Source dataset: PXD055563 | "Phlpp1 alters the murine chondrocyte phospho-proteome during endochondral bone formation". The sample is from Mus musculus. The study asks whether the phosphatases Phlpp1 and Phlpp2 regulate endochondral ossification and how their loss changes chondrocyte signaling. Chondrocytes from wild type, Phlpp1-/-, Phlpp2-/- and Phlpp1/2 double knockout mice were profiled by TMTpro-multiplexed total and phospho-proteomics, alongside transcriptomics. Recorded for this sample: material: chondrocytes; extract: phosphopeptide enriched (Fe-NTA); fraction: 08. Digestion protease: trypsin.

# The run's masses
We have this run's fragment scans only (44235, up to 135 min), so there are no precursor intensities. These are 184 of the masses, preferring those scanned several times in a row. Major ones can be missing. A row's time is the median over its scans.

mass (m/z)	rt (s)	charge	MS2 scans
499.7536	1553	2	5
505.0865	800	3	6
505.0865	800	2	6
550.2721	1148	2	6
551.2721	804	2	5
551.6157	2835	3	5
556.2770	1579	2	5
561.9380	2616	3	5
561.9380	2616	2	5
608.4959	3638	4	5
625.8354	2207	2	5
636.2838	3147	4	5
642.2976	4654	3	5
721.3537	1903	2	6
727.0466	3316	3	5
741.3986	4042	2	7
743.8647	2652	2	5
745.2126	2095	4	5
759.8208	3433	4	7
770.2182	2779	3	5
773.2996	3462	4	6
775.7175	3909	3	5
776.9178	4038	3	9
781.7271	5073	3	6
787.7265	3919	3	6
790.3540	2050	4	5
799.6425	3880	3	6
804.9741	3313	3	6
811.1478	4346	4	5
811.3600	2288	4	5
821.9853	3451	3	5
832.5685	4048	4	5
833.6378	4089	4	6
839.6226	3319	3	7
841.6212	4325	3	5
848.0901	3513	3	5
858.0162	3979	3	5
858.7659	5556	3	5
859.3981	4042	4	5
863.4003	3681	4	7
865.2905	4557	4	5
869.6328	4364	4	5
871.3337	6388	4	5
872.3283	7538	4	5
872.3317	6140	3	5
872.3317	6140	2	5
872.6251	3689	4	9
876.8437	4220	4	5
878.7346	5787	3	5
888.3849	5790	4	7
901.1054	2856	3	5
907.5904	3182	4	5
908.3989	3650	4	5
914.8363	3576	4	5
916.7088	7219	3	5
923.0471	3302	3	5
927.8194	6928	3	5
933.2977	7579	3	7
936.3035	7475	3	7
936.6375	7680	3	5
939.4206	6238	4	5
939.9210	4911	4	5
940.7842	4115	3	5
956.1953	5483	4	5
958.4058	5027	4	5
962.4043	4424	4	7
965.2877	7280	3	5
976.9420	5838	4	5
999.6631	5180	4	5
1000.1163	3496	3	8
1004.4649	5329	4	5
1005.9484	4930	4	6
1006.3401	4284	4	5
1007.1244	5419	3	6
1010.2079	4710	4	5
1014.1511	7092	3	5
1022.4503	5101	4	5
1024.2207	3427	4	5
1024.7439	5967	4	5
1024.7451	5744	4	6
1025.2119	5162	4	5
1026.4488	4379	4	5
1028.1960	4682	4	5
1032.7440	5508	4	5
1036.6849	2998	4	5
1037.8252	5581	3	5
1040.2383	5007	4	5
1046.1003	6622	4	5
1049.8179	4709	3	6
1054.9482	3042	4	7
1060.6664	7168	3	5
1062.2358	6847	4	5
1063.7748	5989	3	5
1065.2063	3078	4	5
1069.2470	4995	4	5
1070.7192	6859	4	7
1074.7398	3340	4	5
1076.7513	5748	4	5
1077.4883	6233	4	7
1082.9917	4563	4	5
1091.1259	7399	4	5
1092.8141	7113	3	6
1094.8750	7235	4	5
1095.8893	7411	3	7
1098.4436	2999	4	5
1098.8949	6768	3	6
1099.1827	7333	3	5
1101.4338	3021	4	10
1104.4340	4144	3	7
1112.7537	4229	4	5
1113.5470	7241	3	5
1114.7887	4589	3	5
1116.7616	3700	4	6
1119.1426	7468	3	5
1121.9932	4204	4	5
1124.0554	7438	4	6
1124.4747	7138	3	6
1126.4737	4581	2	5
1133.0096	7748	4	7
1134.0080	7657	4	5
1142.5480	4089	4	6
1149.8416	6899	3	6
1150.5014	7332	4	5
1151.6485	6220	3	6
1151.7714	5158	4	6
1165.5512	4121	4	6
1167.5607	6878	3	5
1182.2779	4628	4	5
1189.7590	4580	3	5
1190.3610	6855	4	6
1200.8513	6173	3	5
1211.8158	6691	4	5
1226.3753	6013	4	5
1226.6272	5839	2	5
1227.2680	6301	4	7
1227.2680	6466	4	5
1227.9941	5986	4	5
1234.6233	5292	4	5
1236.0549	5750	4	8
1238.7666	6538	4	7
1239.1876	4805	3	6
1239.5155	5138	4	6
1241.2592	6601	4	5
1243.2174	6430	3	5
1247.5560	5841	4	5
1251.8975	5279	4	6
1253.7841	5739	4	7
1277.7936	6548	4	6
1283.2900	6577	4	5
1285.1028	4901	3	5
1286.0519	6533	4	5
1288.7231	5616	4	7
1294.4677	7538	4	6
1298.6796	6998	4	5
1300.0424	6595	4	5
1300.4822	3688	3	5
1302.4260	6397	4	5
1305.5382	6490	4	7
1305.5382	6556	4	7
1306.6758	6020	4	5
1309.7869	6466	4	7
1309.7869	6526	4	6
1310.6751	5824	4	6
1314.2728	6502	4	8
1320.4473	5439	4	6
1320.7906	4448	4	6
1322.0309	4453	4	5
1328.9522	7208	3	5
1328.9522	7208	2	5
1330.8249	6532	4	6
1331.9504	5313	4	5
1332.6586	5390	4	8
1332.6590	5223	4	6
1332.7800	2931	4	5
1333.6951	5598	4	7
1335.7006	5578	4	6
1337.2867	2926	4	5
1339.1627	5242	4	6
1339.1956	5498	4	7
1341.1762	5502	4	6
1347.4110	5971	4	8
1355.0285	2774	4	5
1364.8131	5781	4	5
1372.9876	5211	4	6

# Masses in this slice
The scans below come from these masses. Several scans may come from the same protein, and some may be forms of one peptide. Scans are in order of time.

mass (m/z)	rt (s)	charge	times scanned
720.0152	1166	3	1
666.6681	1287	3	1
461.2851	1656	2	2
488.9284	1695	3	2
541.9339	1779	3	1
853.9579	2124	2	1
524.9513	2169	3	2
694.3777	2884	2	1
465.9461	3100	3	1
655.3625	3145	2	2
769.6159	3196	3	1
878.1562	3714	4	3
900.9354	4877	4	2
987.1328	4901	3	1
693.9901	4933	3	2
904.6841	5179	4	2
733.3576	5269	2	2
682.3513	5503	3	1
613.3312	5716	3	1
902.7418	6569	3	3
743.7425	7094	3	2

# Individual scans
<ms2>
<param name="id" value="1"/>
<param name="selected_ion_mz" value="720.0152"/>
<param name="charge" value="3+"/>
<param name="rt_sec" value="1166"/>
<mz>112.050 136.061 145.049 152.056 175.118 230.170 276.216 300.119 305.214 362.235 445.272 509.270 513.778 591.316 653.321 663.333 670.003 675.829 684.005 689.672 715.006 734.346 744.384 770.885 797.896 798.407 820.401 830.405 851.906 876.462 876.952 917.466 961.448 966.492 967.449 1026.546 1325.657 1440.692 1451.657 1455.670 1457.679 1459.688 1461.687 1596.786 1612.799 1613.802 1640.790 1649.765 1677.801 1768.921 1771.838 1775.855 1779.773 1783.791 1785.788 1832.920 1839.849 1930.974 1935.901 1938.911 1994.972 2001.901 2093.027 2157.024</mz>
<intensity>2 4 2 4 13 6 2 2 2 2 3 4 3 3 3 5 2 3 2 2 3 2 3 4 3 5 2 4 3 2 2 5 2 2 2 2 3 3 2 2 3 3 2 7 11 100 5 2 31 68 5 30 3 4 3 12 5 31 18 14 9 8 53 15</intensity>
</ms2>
Putative IDs: no peptide assigned

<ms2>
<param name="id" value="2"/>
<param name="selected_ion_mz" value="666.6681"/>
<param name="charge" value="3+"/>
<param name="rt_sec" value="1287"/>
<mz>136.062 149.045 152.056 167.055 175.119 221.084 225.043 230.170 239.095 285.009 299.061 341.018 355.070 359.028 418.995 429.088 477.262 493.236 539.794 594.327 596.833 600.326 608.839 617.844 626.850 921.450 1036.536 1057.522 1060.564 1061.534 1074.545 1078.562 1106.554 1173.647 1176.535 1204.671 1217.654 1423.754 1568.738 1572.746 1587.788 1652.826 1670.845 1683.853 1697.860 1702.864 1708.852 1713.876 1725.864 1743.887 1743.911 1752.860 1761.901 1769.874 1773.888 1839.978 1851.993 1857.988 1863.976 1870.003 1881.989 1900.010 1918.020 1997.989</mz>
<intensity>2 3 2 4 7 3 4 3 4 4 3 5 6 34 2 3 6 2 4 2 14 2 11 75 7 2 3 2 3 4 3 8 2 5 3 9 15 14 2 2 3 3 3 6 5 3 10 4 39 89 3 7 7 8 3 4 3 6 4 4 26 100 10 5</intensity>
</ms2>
Putative IDs:
* (+304.21)-GDSK(+304.21)GS(+79.97)RESSGSR	toss-up
* (+304.21)-GDS(+79.97)K(+304.21)GSRESSGSR	long shot
Too few site-determining ions to place the modification firmly.
Assignments for the first candidate:
175.12  y1
477.26  b2
493.24  y5
1423.75  y11-H3PO4
1997.99  p

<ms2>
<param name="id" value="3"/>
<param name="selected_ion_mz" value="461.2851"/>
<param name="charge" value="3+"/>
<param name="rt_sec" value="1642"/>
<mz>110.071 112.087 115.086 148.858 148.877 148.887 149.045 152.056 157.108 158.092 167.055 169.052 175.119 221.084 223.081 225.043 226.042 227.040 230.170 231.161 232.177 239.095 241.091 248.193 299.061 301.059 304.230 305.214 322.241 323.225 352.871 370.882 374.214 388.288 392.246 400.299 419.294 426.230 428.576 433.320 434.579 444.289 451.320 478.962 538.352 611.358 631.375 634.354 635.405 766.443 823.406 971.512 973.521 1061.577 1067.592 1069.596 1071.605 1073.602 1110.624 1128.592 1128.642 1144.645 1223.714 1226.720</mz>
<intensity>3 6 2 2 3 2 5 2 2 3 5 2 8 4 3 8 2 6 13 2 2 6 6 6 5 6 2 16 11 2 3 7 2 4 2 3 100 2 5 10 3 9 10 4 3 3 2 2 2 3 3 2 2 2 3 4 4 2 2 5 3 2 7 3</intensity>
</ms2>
Putative IDs:
* (+304.21)-RTANPSK(+304.21)	very likely
Assignments:
112.09  immonium R-NH3
231.16  b1^2
305.21  tag ion
433.32  a1
451.32  y1
538.35  y2
635.41  y3

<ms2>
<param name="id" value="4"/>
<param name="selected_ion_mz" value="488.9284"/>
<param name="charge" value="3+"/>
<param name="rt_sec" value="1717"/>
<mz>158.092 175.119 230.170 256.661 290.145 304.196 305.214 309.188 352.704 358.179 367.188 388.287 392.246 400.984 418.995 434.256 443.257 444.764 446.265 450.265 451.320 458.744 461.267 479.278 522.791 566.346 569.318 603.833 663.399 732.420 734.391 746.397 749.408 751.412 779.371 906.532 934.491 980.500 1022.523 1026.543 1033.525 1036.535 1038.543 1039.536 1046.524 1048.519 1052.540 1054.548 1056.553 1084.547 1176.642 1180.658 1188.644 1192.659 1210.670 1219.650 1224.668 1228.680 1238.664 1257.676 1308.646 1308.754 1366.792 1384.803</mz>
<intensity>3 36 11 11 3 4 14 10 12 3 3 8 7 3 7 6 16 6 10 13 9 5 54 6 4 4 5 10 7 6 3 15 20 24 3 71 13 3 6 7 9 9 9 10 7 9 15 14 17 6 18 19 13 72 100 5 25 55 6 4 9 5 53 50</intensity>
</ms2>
Putative IDs:
* (+304.21)-SRS(+79.97)PSDK(+304.21)	very likely
Assignments:
305.21  tag ion
309.19  b3-H3PO4^2
358.18  b3^2
392.25  b1
451.32  y1
458.74  b6-H3PO4^2
566.35  y2
732.42  y4-H2O

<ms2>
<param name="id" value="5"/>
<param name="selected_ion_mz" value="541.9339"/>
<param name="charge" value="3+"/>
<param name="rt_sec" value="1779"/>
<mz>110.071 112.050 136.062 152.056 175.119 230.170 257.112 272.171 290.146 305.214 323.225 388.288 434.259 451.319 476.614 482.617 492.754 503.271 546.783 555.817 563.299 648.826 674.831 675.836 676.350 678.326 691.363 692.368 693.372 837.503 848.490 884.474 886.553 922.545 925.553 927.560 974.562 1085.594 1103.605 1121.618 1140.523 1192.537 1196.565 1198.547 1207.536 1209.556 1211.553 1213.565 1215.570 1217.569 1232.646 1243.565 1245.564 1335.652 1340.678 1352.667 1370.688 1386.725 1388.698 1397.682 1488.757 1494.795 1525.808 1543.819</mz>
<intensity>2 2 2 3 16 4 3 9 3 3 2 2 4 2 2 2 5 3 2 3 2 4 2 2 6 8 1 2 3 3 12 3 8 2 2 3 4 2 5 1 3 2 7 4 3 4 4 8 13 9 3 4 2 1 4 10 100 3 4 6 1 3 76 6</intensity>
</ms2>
Putative IDs:
* (+304.21)-EEDK(+304.21)GS(+79.97)DR	very likely
Assignments:
175.12  y1
290.15  y2
305.21  tag ion
434.26  b1
546.78  y7-H3PO4^2
555.82  b4^2
563.30  b2
676.35  b7-H3PO4^2
678.33  b3
848.49  y5-H3PO4

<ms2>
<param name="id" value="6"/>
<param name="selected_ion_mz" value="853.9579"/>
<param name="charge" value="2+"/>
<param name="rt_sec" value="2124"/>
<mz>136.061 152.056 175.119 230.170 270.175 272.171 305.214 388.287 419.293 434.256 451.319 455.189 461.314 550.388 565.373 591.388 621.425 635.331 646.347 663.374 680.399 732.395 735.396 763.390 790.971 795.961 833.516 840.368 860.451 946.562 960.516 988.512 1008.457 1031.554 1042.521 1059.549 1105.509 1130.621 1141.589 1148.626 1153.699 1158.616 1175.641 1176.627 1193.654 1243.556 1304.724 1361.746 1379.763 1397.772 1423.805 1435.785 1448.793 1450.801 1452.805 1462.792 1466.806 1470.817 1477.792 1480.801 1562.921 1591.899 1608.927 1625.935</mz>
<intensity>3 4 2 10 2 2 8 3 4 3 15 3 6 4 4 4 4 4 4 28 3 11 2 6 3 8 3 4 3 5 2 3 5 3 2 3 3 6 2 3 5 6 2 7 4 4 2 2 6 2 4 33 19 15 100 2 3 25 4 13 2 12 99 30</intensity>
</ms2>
Putative IDs:
* (+304.21)-RSDS(+79.97)QQAVK(+304.21)	near certain
Assignments:
305.21  tag ion
451.32  y1
461.31  b1
550.39  y2
621.43  y3
646.35  b3-NH3
663.37  b3
732.40  b4-H3PO4
860.45  b5-H3PO4
946.56  y6-H3PO4
988.51  b6-H3PO4
1059.55  b7-H3PO4
1148.63  y8-H3PO4
1158.62  b8-H3PO4

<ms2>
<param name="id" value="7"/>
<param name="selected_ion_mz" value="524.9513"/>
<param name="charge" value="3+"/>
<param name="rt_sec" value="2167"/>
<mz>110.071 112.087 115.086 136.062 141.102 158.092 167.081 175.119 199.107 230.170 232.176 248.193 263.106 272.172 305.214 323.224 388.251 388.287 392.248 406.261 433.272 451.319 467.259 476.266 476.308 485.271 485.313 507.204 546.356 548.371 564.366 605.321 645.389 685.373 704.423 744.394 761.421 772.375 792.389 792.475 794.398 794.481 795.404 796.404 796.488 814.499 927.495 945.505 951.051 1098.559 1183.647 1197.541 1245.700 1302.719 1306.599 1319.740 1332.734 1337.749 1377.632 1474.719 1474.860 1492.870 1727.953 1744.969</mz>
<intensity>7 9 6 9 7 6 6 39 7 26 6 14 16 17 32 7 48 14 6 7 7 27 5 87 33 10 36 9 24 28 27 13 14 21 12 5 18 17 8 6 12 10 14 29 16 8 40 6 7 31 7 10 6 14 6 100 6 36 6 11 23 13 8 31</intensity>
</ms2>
Putative IDs:
* (+304.21)-GAGDRPS(+79.97)PK(+304.21)	very likely
Assignments:
112.09  immonium R-NH3
305.21  tag ion
433.27  b2
451.32  y1
548.37  y2
605.32  b4
744.39  b5-NH3
761.42  b5
927.50  b7-H3PO4

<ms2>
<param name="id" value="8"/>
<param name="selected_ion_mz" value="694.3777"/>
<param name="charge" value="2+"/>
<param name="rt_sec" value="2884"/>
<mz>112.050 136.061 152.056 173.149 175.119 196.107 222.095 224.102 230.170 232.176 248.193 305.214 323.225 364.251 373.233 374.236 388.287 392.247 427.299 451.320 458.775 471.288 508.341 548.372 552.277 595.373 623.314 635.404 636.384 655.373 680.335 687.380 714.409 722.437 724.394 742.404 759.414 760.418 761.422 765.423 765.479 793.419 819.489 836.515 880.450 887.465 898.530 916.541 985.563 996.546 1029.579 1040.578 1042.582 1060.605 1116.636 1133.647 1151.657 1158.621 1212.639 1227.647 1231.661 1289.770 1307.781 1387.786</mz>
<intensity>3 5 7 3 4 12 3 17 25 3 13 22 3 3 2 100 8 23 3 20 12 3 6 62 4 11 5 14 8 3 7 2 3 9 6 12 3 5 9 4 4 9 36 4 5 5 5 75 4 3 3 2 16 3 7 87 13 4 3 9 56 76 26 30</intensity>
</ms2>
Putative IDs:
* (+304.21)-S(+79.97)PPSSPK(+304.21)	near certain
Assignments:
305.21  tag ion
451.32  y1
458.78  y6^2
471.29  b2-H3PO4
548.37  y2
635.40  y3
655.37  b4-H3PO4
722.44  y4
742.40  b5-H3PO4
819.49  y5
898.53  y6-H2O
916.54  y6

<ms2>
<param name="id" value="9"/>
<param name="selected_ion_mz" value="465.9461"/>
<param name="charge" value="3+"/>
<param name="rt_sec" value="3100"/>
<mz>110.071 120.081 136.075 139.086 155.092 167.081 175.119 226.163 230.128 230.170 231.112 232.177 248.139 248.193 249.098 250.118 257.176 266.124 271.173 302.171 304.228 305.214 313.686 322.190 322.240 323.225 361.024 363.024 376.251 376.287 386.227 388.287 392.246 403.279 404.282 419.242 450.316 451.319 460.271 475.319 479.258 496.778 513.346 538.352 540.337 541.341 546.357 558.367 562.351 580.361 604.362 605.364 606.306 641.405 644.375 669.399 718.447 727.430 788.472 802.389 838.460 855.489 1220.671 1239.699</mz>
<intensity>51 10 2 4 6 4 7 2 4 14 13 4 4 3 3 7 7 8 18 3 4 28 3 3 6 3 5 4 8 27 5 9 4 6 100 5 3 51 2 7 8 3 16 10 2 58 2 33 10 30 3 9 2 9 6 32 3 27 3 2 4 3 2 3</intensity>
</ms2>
Putative IDs:
* (+304.21)-VHSYPGK(+304.21)	toss-up
Assignments:
110.07  immonium H
136.08  immonium Y
226.16  y1^2
271.17  b2^2
305.21  tag ion
376.29  a1
404.28  b1
419.24  y5-H2O^2
451.32  y1
460.27  p-NH3^3
496.78  y6^2
513.35  a2
541.34  b2
838.46  y5-NH3
855.49  y5

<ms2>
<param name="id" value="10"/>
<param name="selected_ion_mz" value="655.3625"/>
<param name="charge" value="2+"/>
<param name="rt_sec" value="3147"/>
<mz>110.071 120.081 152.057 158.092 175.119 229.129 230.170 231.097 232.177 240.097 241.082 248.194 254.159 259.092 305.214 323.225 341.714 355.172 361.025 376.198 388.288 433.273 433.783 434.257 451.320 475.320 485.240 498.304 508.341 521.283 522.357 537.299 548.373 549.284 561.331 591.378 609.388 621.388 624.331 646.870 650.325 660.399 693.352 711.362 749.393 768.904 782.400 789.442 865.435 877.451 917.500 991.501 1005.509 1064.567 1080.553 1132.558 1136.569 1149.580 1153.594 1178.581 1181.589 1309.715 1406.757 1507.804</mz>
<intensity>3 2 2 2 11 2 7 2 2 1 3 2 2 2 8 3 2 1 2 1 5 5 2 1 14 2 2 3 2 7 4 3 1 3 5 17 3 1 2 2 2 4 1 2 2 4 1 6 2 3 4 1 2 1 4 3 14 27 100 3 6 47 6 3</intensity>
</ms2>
Putative IDs:
* (+304.21)-QQVEQFAR	very likely
Assignments:
120.08  immonium F
158.09  y1-NH3
175.12  y1
229.13  y2-NH3
305.21  tag ion
376.20  y3-NH3
433.27  b1
521.28  y4
561.33  b2
650.33  y5
660.40  b3
749.39  y6
789.44  b4
877.45  y7
917.50  b5
1064.57  b6
1309.72  p

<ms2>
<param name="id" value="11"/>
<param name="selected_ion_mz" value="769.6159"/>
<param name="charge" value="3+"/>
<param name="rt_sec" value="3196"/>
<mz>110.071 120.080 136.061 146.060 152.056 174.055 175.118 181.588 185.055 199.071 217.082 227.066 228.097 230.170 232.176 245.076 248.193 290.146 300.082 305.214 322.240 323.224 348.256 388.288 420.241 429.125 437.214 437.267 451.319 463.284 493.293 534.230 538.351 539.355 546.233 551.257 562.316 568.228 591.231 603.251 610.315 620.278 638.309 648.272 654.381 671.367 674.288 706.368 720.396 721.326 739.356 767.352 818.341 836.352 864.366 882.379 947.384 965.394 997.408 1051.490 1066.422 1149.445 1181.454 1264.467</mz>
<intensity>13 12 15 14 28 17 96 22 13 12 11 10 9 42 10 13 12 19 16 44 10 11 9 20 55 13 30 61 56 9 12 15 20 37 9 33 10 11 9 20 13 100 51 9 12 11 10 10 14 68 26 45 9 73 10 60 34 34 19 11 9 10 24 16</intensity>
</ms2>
Putative IDs:
* (+304.21)-GEDDDDDDDFNENDEED	toss-up
Assignments:
120.08  immonium F
245.08  y2-H2O
305.21  tag ion
463.28  a2
721.33  b4
818.34  b5-H2O
836.35  b5
1066.42  b7
1181.45  b8

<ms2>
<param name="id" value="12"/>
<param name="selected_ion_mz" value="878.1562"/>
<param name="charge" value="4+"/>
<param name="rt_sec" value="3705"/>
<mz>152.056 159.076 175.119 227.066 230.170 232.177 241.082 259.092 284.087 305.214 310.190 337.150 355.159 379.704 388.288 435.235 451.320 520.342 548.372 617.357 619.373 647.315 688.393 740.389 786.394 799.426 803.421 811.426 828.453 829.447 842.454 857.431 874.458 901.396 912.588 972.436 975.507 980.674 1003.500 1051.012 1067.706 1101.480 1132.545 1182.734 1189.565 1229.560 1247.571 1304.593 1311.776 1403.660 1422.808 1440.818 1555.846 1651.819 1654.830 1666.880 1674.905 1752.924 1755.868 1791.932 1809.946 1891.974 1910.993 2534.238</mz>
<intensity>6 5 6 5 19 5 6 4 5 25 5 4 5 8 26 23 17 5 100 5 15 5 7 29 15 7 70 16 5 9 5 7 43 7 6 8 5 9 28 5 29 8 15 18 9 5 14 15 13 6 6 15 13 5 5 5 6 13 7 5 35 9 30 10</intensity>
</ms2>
Putative IDs:
* (+304.21)-SQGDSNPAAIPHAAEDIQ(+0.98)GDDRWMSQHNR isolated at M+1	long shot
* (+304.21)-SQGDSNPAAIPHAAEDIQGDDRWMSQHNR isolated at M+2	long shot
* (+304.21)-INDTTNDNM(+15.99)SYSVEVSYMEIYC(+57.02)ERVR isolated at M+1	long shot
* (+304.21)-SQGDSNPAAIPHAAEDIQGDDRWMSQHN(+0.98)R isolated at M+1	long shot
Assignments for the first candidate:
175.12  y1
305.21  tag ion
740.39  b12^2
811.43  b14^2
1132.55  b9
1229.56  y9

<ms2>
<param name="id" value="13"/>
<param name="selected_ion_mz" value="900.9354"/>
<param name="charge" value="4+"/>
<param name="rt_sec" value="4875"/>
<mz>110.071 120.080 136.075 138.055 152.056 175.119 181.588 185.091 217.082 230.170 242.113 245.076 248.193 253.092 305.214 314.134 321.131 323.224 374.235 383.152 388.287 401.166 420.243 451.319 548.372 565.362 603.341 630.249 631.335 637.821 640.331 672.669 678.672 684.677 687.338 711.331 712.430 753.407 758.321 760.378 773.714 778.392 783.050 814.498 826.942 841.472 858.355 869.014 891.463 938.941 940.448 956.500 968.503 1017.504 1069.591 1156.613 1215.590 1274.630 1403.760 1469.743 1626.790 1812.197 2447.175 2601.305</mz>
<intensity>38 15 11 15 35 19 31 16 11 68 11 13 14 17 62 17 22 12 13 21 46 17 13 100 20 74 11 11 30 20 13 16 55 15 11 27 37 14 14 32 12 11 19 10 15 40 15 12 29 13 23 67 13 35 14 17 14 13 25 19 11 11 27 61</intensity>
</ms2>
Putative IDs:
* (+304.21)-S(+79.97)QEEPK(+304.21)DTFEHDPSESIDEFNK(+304.21)	near certain
Assignments:
110.07  immonium H
120.08  immonium F
185.09  internal PS
217.08  internal DT
245.08  internal DE
253.09  internal HD
305.21  tag ion
314.13  internal PSE
401.17  internal PSES
451.32  y1
565.36  y2
631.34  b3-H3PO4
711.33  b12^3
712.43  y3
753.41  b8-H3PO4^2
760.38  b4-H3PO4
826.94  b9-H3PO4^2
841.47  y4
858.36  b4
891.46  b10-H3PO4^2
940.45  b10^2
956.50  y5
1017.50  b12-H3PO4^2
1069.59  y6
1156.61  y7
1469.74  y10

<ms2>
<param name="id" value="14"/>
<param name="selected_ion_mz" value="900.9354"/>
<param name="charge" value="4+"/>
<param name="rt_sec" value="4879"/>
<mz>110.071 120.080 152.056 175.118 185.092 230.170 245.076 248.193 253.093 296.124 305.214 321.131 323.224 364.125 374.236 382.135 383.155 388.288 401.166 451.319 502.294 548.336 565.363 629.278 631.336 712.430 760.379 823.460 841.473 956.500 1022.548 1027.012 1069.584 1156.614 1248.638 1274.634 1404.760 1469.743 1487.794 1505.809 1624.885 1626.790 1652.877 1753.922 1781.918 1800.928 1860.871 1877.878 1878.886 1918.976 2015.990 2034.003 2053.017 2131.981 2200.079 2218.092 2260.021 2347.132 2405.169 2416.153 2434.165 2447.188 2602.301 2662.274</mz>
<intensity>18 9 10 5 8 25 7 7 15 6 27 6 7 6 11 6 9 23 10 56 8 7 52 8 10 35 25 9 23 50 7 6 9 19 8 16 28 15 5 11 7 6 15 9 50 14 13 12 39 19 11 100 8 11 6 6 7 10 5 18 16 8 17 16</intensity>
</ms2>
The same precursor as scan 13 and at about the same time. Recurring here: that scan's y1, y2, y3, y4, y5, y6, y7 and y10.
Putative IDs:
* (+304.21)-S(+79.97)QEEPK(+304.21)DTFEHDPSESIDEFNK(+304.21)	near certain
Assignments:
110.07  immonium H
120.08  immonium F
185.09  internal PS
245.08  internal DE
253.09  internal HD
305.21  tag ion
364.13  internal EHD-H2O
382.14  internal EHD
401.17  internal PSES
451.32  y1
502.29  b2-H3PO4
548.34  y2-NH3
565.36  y2
629.28  internal PSESID
631.34  b3-H3PO4
712.43  y3
760.38  b4-H3PO4
823.46  y4-H2O
841.47  y4
956.50  y5
1022.55  internal PK(+304.21)DTFE
1069.58  y6
1156.61  y7
1404.76  b7-H3PO4
1469.74  y10
1505.81  b8-H3PO4
1652.88  b9-H3PO4
1781.92  b10-H3PO4
1918.98  b11-H3PO4
2034.00  b12-H3PO4
2131.98  b12
2218.09  b14-H3PO4
2347.13  b15-H3PO4
2434.17  b16-H3PO4
2662.27  b18-H3PO4

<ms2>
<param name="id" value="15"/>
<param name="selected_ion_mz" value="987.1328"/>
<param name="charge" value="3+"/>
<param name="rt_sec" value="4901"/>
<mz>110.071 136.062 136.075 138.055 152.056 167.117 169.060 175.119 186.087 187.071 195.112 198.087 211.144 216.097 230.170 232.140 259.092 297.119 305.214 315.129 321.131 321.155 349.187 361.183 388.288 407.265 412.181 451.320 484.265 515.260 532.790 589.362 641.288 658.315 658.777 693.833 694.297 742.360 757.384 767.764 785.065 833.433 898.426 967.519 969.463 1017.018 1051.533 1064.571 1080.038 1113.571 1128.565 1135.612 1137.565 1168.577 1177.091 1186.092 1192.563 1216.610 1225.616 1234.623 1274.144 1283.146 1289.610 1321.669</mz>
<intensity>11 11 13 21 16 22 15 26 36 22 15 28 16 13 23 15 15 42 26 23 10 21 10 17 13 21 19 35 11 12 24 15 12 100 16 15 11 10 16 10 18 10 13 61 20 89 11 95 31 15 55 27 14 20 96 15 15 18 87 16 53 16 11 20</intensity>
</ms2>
Putative IDs:
* (+42.01)-GSQPPPPGS(+79.97)PLSREEGEAPPLVPAEEGR	near certain
Assignments:
167.12  internal PP-CO
169.06  b2-H2O
175.12  y1
187.07  b2
195.11  internal PP
198.09  internal SQ-H2O
211.14  internal PL
216.10  internal SQ
232.14  y2
259.09  internal EE
297.12  b3-H2O
315.13  b3
349.19  internal PPPG
361.18  y3
407.27  internal PPLV
412.18  b4
484.27  y9^2
532.79  y10^2
641.29  y6-NH3
658.32  y6
757.38  y7
967.52  y9
1017.02  y19^2
1051.53  y20-H3PO4^2
1064.57  y10
1080.04  y21-H3PO4^2
1128.57  y22-H3PO4^2
1135.61  y11
1177.09  y23-H3PO4^2
1225.62  y24-H3PO4^2
1274.14  y25-H3PO4^2
1321.67  y13

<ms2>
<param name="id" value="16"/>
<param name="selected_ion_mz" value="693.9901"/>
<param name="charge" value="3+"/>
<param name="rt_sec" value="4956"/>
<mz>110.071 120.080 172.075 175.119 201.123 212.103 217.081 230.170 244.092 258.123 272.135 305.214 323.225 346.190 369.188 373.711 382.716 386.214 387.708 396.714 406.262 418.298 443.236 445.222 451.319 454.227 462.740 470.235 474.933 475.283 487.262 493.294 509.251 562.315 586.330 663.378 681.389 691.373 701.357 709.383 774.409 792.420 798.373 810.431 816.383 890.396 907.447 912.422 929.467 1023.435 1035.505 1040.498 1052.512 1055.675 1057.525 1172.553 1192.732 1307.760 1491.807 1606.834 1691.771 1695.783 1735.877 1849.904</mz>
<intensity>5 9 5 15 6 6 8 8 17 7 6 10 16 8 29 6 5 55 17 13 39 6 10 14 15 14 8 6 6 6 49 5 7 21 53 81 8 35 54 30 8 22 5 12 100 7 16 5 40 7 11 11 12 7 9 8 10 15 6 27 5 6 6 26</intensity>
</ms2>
Putative IDs:
* (+304.21)-TSS(+79.97)FTDQLDDVTPNR	very likely
Assignments:
120.08  immonium F
175.12  y1
201.12  internal VT
212.10  internal PN
217.08  internal TD
244.09  internal DQ
272.14  y2-NH3
305.21  tag ion
369.19  y3-NH3
386.21  y3
406.26  b1
470.24  y4-NH3
475.28  b2-H2O
487.26  y4
493.29  b2
562.32  b3-H3PO4
586.33  y5
701.36  y6
709.38  b4-H3PO4
798.37  y7-H2O
810.43  b5-H3PO4
816.38  y7
890.40  b5-H2O
929.47  y8
1023.44  b6
1040.50  y9-NH3
1057.53  y9
1172.55  y10

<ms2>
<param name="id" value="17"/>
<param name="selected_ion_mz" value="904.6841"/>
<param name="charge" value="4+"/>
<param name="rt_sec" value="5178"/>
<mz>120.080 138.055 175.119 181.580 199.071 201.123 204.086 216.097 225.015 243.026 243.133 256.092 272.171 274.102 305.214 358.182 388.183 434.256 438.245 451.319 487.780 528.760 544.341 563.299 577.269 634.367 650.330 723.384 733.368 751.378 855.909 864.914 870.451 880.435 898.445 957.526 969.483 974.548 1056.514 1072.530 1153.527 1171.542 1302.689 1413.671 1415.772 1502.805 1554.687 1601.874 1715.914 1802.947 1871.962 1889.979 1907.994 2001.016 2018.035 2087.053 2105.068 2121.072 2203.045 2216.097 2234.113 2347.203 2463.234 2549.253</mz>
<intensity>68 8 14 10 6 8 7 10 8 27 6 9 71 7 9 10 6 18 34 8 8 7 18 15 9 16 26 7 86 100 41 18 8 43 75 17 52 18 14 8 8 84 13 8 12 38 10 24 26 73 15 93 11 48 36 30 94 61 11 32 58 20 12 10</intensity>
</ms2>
Putative IDs:
* (+304.21)-EESTFASDLESQSSNVSIQAEPSRPVPS(+79.97)PR	near certain
Assignments:
120.08  immonium F
175.12  y1
201.12  internal SI
216.10  internal SQ
243.13  internal LE
256.09  internal ASD-H2O
272.17  y2
274.10  internal ASD
305.21  tag ion
358.18  y9^3
388.18  internal SSNV
434.26  b1
438.25  y4-H3PO4
487.78  y9-H3PO4^2
563.30  b2
634.37  y6-H3PO4
650.33  b3
723.38  a4
733.37  b4-H2O
751.38  b4
870.45  a5
880.44  b5-H2O
898.45  b5
969.48  b6
974.55  y9-H3PO4
1056.51  b7
1072.53  y9
1153.53  b8-H2O
1171.54  b8
1302.69  y12-H3PO4
1413.67  b10
1415.77  y13-H3PO4
1502.81  y14-H3PO4
1601.87  y15-H3PO4
1715.91  y16-H3PO4
1802.95  y17-H3PO4
1889.98  y18-H3PO4
2018.04  y19-H3PO4
2105.07  y20-H3PO4
2203.05  y20
2234.11  y21-H3PO4
2347.20  y22-H3PO4
2549.25  y24-H3PO4

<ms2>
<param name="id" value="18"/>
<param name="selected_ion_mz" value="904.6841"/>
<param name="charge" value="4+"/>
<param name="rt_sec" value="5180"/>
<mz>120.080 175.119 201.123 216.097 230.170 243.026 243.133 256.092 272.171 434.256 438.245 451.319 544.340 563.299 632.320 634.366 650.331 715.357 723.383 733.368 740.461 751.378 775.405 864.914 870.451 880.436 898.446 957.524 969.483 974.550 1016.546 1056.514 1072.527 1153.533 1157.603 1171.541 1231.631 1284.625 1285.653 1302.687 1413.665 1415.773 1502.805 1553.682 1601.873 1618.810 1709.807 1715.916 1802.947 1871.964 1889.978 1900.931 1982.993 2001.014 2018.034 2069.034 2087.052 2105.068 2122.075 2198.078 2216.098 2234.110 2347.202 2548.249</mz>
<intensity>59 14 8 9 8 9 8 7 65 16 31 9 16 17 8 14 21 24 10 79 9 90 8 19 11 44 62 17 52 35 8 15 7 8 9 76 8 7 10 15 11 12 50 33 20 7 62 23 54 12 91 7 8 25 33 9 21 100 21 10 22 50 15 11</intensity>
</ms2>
Same precursor as scan 17 and at about the same time. Recurring here: that scan's b5, b6, b7, b8, b10, y1, y2 and y9.
Putative IDs:
* (+304.21)-EESTFASDLESQSSNVSIQAEPSRPVPS(+79.97)PR	near certain
Assignments:
120.08  immonium F
175.12  y1
201.12  internal SI
216.10  internal SQ
243.13  internal LE
272.17  y2
434.26  b1
438.25  y4-H3PO4
563.30  b2
632.32  b3-H2O
634.37  y6-H3PO4
650.33  b3
723.38  a4
733.37  b4-H2O
751.38  b4
870.45  a5
880.44  b5-H2O
898.45  b5
969.48  b6
974.55  y9-H3PO4
1056.51  b7
1072.53  y9
1153.53  b8-H2O
1171.54  b8
1284.63  b9
1302.69  y12-H3PO4
1413.67  b10
1415.77  y13-H3PO4
1502.81  y14-H3PO4
1601.87  y15-H3PO4
1715.92  y16-H3PO4
1802.95  y17-H3PO4
1889.98  y18-H3PO4
1900.93  y17
2018.03  y19-H3PO4
2105.07  y20-H3PO4
2234.11  y21-H3PO4
2347.20  y22-H3PO4

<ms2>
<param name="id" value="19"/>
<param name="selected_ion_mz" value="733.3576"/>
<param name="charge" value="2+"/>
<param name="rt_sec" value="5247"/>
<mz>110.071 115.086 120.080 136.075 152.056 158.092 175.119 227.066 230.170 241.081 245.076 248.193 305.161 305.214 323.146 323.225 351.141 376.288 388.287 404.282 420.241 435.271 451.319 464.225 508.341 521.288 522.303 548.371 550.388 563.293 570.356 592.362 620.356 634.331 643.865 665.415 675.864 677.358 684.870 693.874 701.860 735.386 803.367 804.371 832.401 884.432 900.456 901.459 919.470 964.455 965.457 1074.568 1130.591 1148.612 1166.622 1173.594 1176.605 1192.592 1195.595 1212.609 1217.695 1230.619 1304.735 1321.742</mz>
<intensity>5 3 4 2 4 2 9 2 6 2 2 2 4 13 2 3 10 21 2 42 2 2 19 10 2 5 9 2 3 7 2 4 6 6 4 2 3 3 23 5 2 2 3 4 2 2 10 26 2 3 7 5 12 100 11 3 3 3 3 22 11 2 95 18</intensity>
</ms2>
Putative IDs:
* (+304.21)-VPS(+79.97)M(+15.99)ESLFR	near certain
Assignments:
120.08  immonium F
158.09  y1-NH3
175.12  y1
305.16  y2-NH3
305.21  tag ion
376.29  a1
404.28  b1
435.27  y3
522.30  y4
570.36  b3-H3PO4
634.33  y5-NH3
964.46  y8-H3PO4

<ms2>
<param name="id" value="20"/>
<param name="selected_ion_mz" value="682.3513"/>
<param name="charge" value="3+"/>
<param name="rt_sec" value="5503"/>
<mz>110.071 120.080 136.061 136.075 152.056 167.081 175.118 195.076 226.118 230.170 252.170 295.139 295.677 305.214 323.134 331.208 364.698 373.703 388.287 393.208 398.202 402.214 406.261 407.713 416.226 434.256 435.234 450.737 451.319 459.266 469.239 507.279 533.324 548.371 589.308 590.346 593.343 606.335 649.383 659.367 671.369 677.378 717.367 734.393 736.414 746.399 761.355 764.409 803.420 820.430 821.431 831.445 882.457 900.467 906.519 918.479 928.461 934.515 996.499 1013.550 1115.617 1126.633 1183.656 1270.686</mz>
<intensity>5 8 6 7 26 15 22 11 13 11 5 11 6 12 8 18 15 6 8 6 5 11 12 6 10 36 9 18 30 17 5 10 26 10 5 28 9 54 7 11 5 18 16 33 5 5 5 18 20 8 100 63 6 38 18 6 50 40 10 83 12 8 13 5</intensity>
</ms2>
Putative IDs:
* (+304.21)-EVGSSGLLS(+79.97)PQFQGVR	near certain
Assignments:
120.08  immonium F
175.12  y1
226.12  internal PQ
305.21  tag ion
331.21  y3
406.26  a1
407.71  y7-NH3^2
416.23  y7^2
434.26  b1
450.74  y8-H3PO4^2
459.27  y4
507.28  y9-H3PO4^2
533.32  b2
589.31  y5-NH3
590.35  b3
606.34  y5
649.38  a4
659.37  b4-H2O
677.38  b4
717.37  y6-NH3
734.39  y6
736.41  a5
746.40  b5-H2O
764.41  b5
803.42  b6-H2O
821.43  b6
831.45  y7
900.47  y8-H3PO4
906.52  a7
934.52  b7
1013.55  y9-H3PO4
1126.63  y10-H3PO4
1183.66  y11-H3PO4
1270.69  y12-H3PO4

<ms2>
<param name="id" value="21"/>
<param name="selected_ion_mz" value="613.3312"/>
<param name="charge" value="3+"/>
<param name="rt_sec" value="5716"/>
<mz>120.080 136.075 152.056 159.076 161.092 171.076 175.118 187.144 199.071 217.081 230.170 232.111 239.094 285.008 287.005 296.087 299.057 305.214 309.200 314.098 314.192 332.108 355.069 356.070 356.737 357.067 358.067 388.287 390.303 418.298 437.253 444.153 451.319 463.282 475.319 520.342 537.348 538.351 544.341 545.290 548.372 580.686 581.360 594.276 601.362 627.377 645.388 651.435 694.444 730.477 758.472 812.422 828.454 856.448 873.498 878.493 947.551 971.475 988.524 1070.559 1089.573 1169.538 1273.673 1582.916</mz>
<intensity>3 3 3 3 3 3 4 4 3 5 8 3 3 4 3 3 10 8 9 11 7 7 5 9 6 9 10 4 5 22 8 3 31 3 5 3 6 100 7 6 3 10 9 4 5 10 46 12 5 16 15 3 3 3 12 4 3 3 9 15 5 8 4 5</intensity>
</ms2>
Putative IDs:
* (+304.21)-IGS(+79.97)TIDDTISK(+304.21)	likely
* (+304.21)-IGST(+79.97)IDDTISK(+304.21)	long shot
Too few site-determining ions to place the modification firmly.
Assignments for the first candidate:
199.07  internal DT-H2O
217.08  internal DT
305.21  tag ion
314.10  internal DDT-H2O
332.11  internal DDT
390.30  a1
418.30  b1
451.32  y1
475.32  b2
520.34  y2-H2O
538.35  y2
544.34  b3-H3PO4
645.39  b4-H3PO4
651.44  y3
758.47  b5-H3PO4
828.45  a5
856.45  b5
873.50  b6-H3PO4
971.48  b6
988.52  b7-H3PO4
1089.57  b8-H3PO4
1169.54  b8-H2O

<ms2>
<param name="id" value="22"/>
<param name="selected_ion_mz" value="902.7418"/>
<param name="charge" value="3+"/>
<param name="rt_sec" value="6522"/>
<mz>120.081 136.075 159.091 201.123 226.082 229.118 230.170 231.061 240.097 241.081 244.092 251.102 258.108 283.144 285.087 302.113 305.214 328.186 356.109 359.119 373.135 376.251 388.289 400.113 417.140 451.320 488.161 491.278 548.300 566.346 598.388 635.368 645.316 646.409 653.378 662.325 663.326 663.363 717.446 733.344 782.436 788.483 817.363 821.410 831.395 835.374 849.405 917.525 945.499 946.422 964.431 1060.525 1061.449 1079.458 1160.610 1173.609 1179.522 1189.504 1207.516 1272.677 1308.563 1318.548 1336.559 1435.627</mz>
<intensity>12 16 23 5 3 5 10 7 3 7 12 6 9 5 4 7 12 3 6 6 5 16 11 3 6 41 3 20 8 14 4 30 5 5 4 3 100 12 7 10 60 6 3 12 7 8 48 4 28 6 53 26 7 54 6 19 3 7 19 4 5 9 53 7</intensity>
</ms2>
Putative IDs:
* (+304.21)-ADGDWDDQEVLDYFS(+79.97)DK(+304.21)	near certain
Assignments:
120.08  immonium F
136.08  immonium Y
159.09  immonium W
201.12  internal EV-CO
229.12  internal EV
231.06  internal DD
240.10  internal QE-H2O
244.09  internal DQ
258.11  internal QE
302.11  internal DW
305.21  tag ion
328.19  internal VLD
359.12  internal DDQ
373.14  internal DQE
376.25  b1
417.14  internal DWD
451.32  y1
488.16  internal DDQE
491.28  b2
548.30  b3
566.35  y2
635.37  y3-H3PO4
645.32  b4-H2O
663.33  b4
733.34  y3
782.44  y4-H3PO4
821.41  a5
831.40  b5-H2O
849.41  b5
945.50  y5-H3PO4
946.42  b6-H2O
964.43  b6
1060.53  y6-H3PO4
1061.45  b7-H2O
1079.46  b7
1173.61  y7-H3PO4
1179.52  a8
1189.50  b8-H2O
1207.52  b8
1272.68  y8-H3PO4
1308.56  a9
1318.55  b9-H2O
1336.56  b9
1435.63  b10

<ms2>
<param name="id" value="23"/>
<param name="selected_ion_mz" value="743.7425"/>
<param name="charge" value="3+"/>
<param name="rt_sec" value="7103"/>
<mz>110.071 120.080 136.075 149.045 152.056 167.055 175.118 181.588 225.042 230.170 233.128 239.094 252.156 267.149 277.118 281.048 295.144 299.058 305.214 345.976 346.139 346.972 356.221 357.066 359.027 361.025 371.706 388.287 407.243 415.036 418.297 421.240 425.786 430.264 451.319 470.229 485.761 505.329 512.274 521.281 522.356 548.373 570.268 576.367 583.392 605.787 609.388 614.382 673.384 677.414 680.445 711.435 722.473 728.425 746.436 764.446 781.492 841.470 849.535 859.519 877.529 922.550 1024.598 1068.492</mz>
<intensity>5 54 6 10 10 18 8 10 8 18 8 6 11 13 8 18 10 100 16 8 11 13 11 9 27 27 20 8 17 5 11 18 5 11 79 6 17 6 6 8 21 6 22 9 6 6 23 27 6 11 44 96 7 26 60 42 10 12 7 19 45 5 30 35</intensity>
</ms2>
Putative IDs:
* (+304.21)-ISATSIFFESMPYK(+304.21)	near certain
Assignments:
120.08  immonium F
136.08  immonium Y
267.15  internal FF-CO
277.12  internal FE
295.14  internal FF
305.21  tag ion
356.22  y3^2
418.30  b1
451.32  y1
505.33  b2
548.37  a3
576.37  b3
614.38  y2
677.41  b4
711.44  y3
746.44  b5-H2O
764.45  b5
849.54  a6
859.52  b6-H2O
877.53  b6
1024.60  b7

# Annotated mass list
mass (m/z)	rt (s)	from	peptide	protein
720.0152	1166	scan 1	unassigned	-
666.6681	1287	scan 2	(+304.21)-GDSK(+304.21)GS(+79.97)RESSGSR (only a guess)	Bclaf1, if the peptide is right
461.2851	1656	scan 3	(+304.21)-RTANPSK(+304.21)	Clint1
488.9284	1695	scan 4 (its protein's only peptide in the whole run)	(+304.21)-SRS(+79.97)PSDK(+304.21)	Ddx46 (rests on one peptide)
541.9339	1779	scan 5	(+304.21)-EEDK(+304.21)GS(+79.97)DR	Bclaf1
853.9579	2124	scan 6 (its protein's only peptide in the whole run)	(+304.21)-RSDS(+79.97)QQAVK(+304.21)	Snx17 (rests on one peptide)
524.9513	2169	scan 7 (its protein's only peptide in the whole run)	(+304.21)-GAGDRPS(+79.97)PK(+304.21)	Atad3a (rests on one peptide)
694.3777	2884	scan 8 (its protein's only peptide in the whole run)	(+304.21)-S(+79.97)PPSSPK(+304.21)	Pcyt1b (or a close relative) (rests on one peptide)
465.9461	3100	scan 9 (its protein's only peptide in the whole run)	(+304.21)-VHSYPGK(+304.21) (uncertain)	Tex15, if the peptide is right (rests on one peptide)
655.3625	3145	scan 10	(+304.21)-QQVEQFAR	Shmt2
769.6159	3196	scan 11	(+304.21)-GEDDDDDDDFNENDEED (only a guess)	Tfdp1, if the peptide is right
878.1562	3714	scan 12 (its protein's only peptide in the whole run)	(+304.21)-SQGDSNPAAIPHAAEDIQ(+0.98)GDDRWMSQHNR isolated at M+1 (only a guess)	Pafah1b2, if the peptide is right (rests on one peptide)
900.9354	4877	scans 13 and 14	(+304.21)-S(+79.97)QEEPK(+304.21)DTFEHDPSESIDEFNK(+304.21)	Bclaf1
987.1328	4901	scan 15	(+42.01)-GSQPPPPGS(+79.97)PLSREEGEAPPLVPAEEGR	Topors
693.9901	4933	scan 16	(+304.21)-TSS(+79.97)FTDQLDDVTPNR	Golga4
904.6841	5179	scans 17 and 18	(+304.21)-EESTFASDLESQSSNVSIQAEPSRPVPS(+79.97)PR	Topors
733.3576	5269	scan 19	(+304.21)-VPS(+79.97)M(+15.99)ESLFR	Golga4
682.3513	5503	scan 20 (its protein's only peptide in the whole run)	(+304.21)-EVGSSGLLS(+79.97)PQFQGVR	Khnyn (rests on one peptide)
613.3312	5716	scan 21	(+304.21)-IGS(+79.97)TIDDTISK(+304.21) (site uncertain)	Clint1
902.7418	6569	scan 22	(+304.21)-ADGDWDDQEVLDYFS(+79.97)DK(+304.21)	Bclaf1
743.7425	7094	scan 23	(+304.21)-ISATSIFFESMPYK(+304.21)	Shmt2 (or a close relative)

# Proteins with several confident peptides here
- Scans 3 and 21: 2 peptides of Clathrin interactor 1 (Clint1, Q99KN9). These scans cover residues 216-226 and 285-291 of its 631 residues.
- Scans 5, 13, 14 and 22: 3 peptides of Bcl-2-associated transcription factor 1 (Bclaf1, Q8K019). These scans cover residues 183-204, 369-385 and 478-485 of its 919 residues. Scan 2 may belong here too.
- Scans 10 and 23: 2 peptides of Serine hydroxymethyltransferase, mitochondrial (Shmt2, Q9CZN7). These scans cover residues 183-196 and 487-494 of its 504 residues. 1 of the peptides could also come from a close relative.
- Scans 15, 17 and 18: 2 peptides of E3 ubiquitin-protein ligase Topors (Topors, Q80Z37). These scans cover residues 2-29 and 989-1018 of its 1033 residues.
- Scans 16 and 19: 2 peptides of Golgin subfamily A member 4 (Golga4, Q91VW5). These scans cover residues 39-53 and 91-99 of its 2238 residues.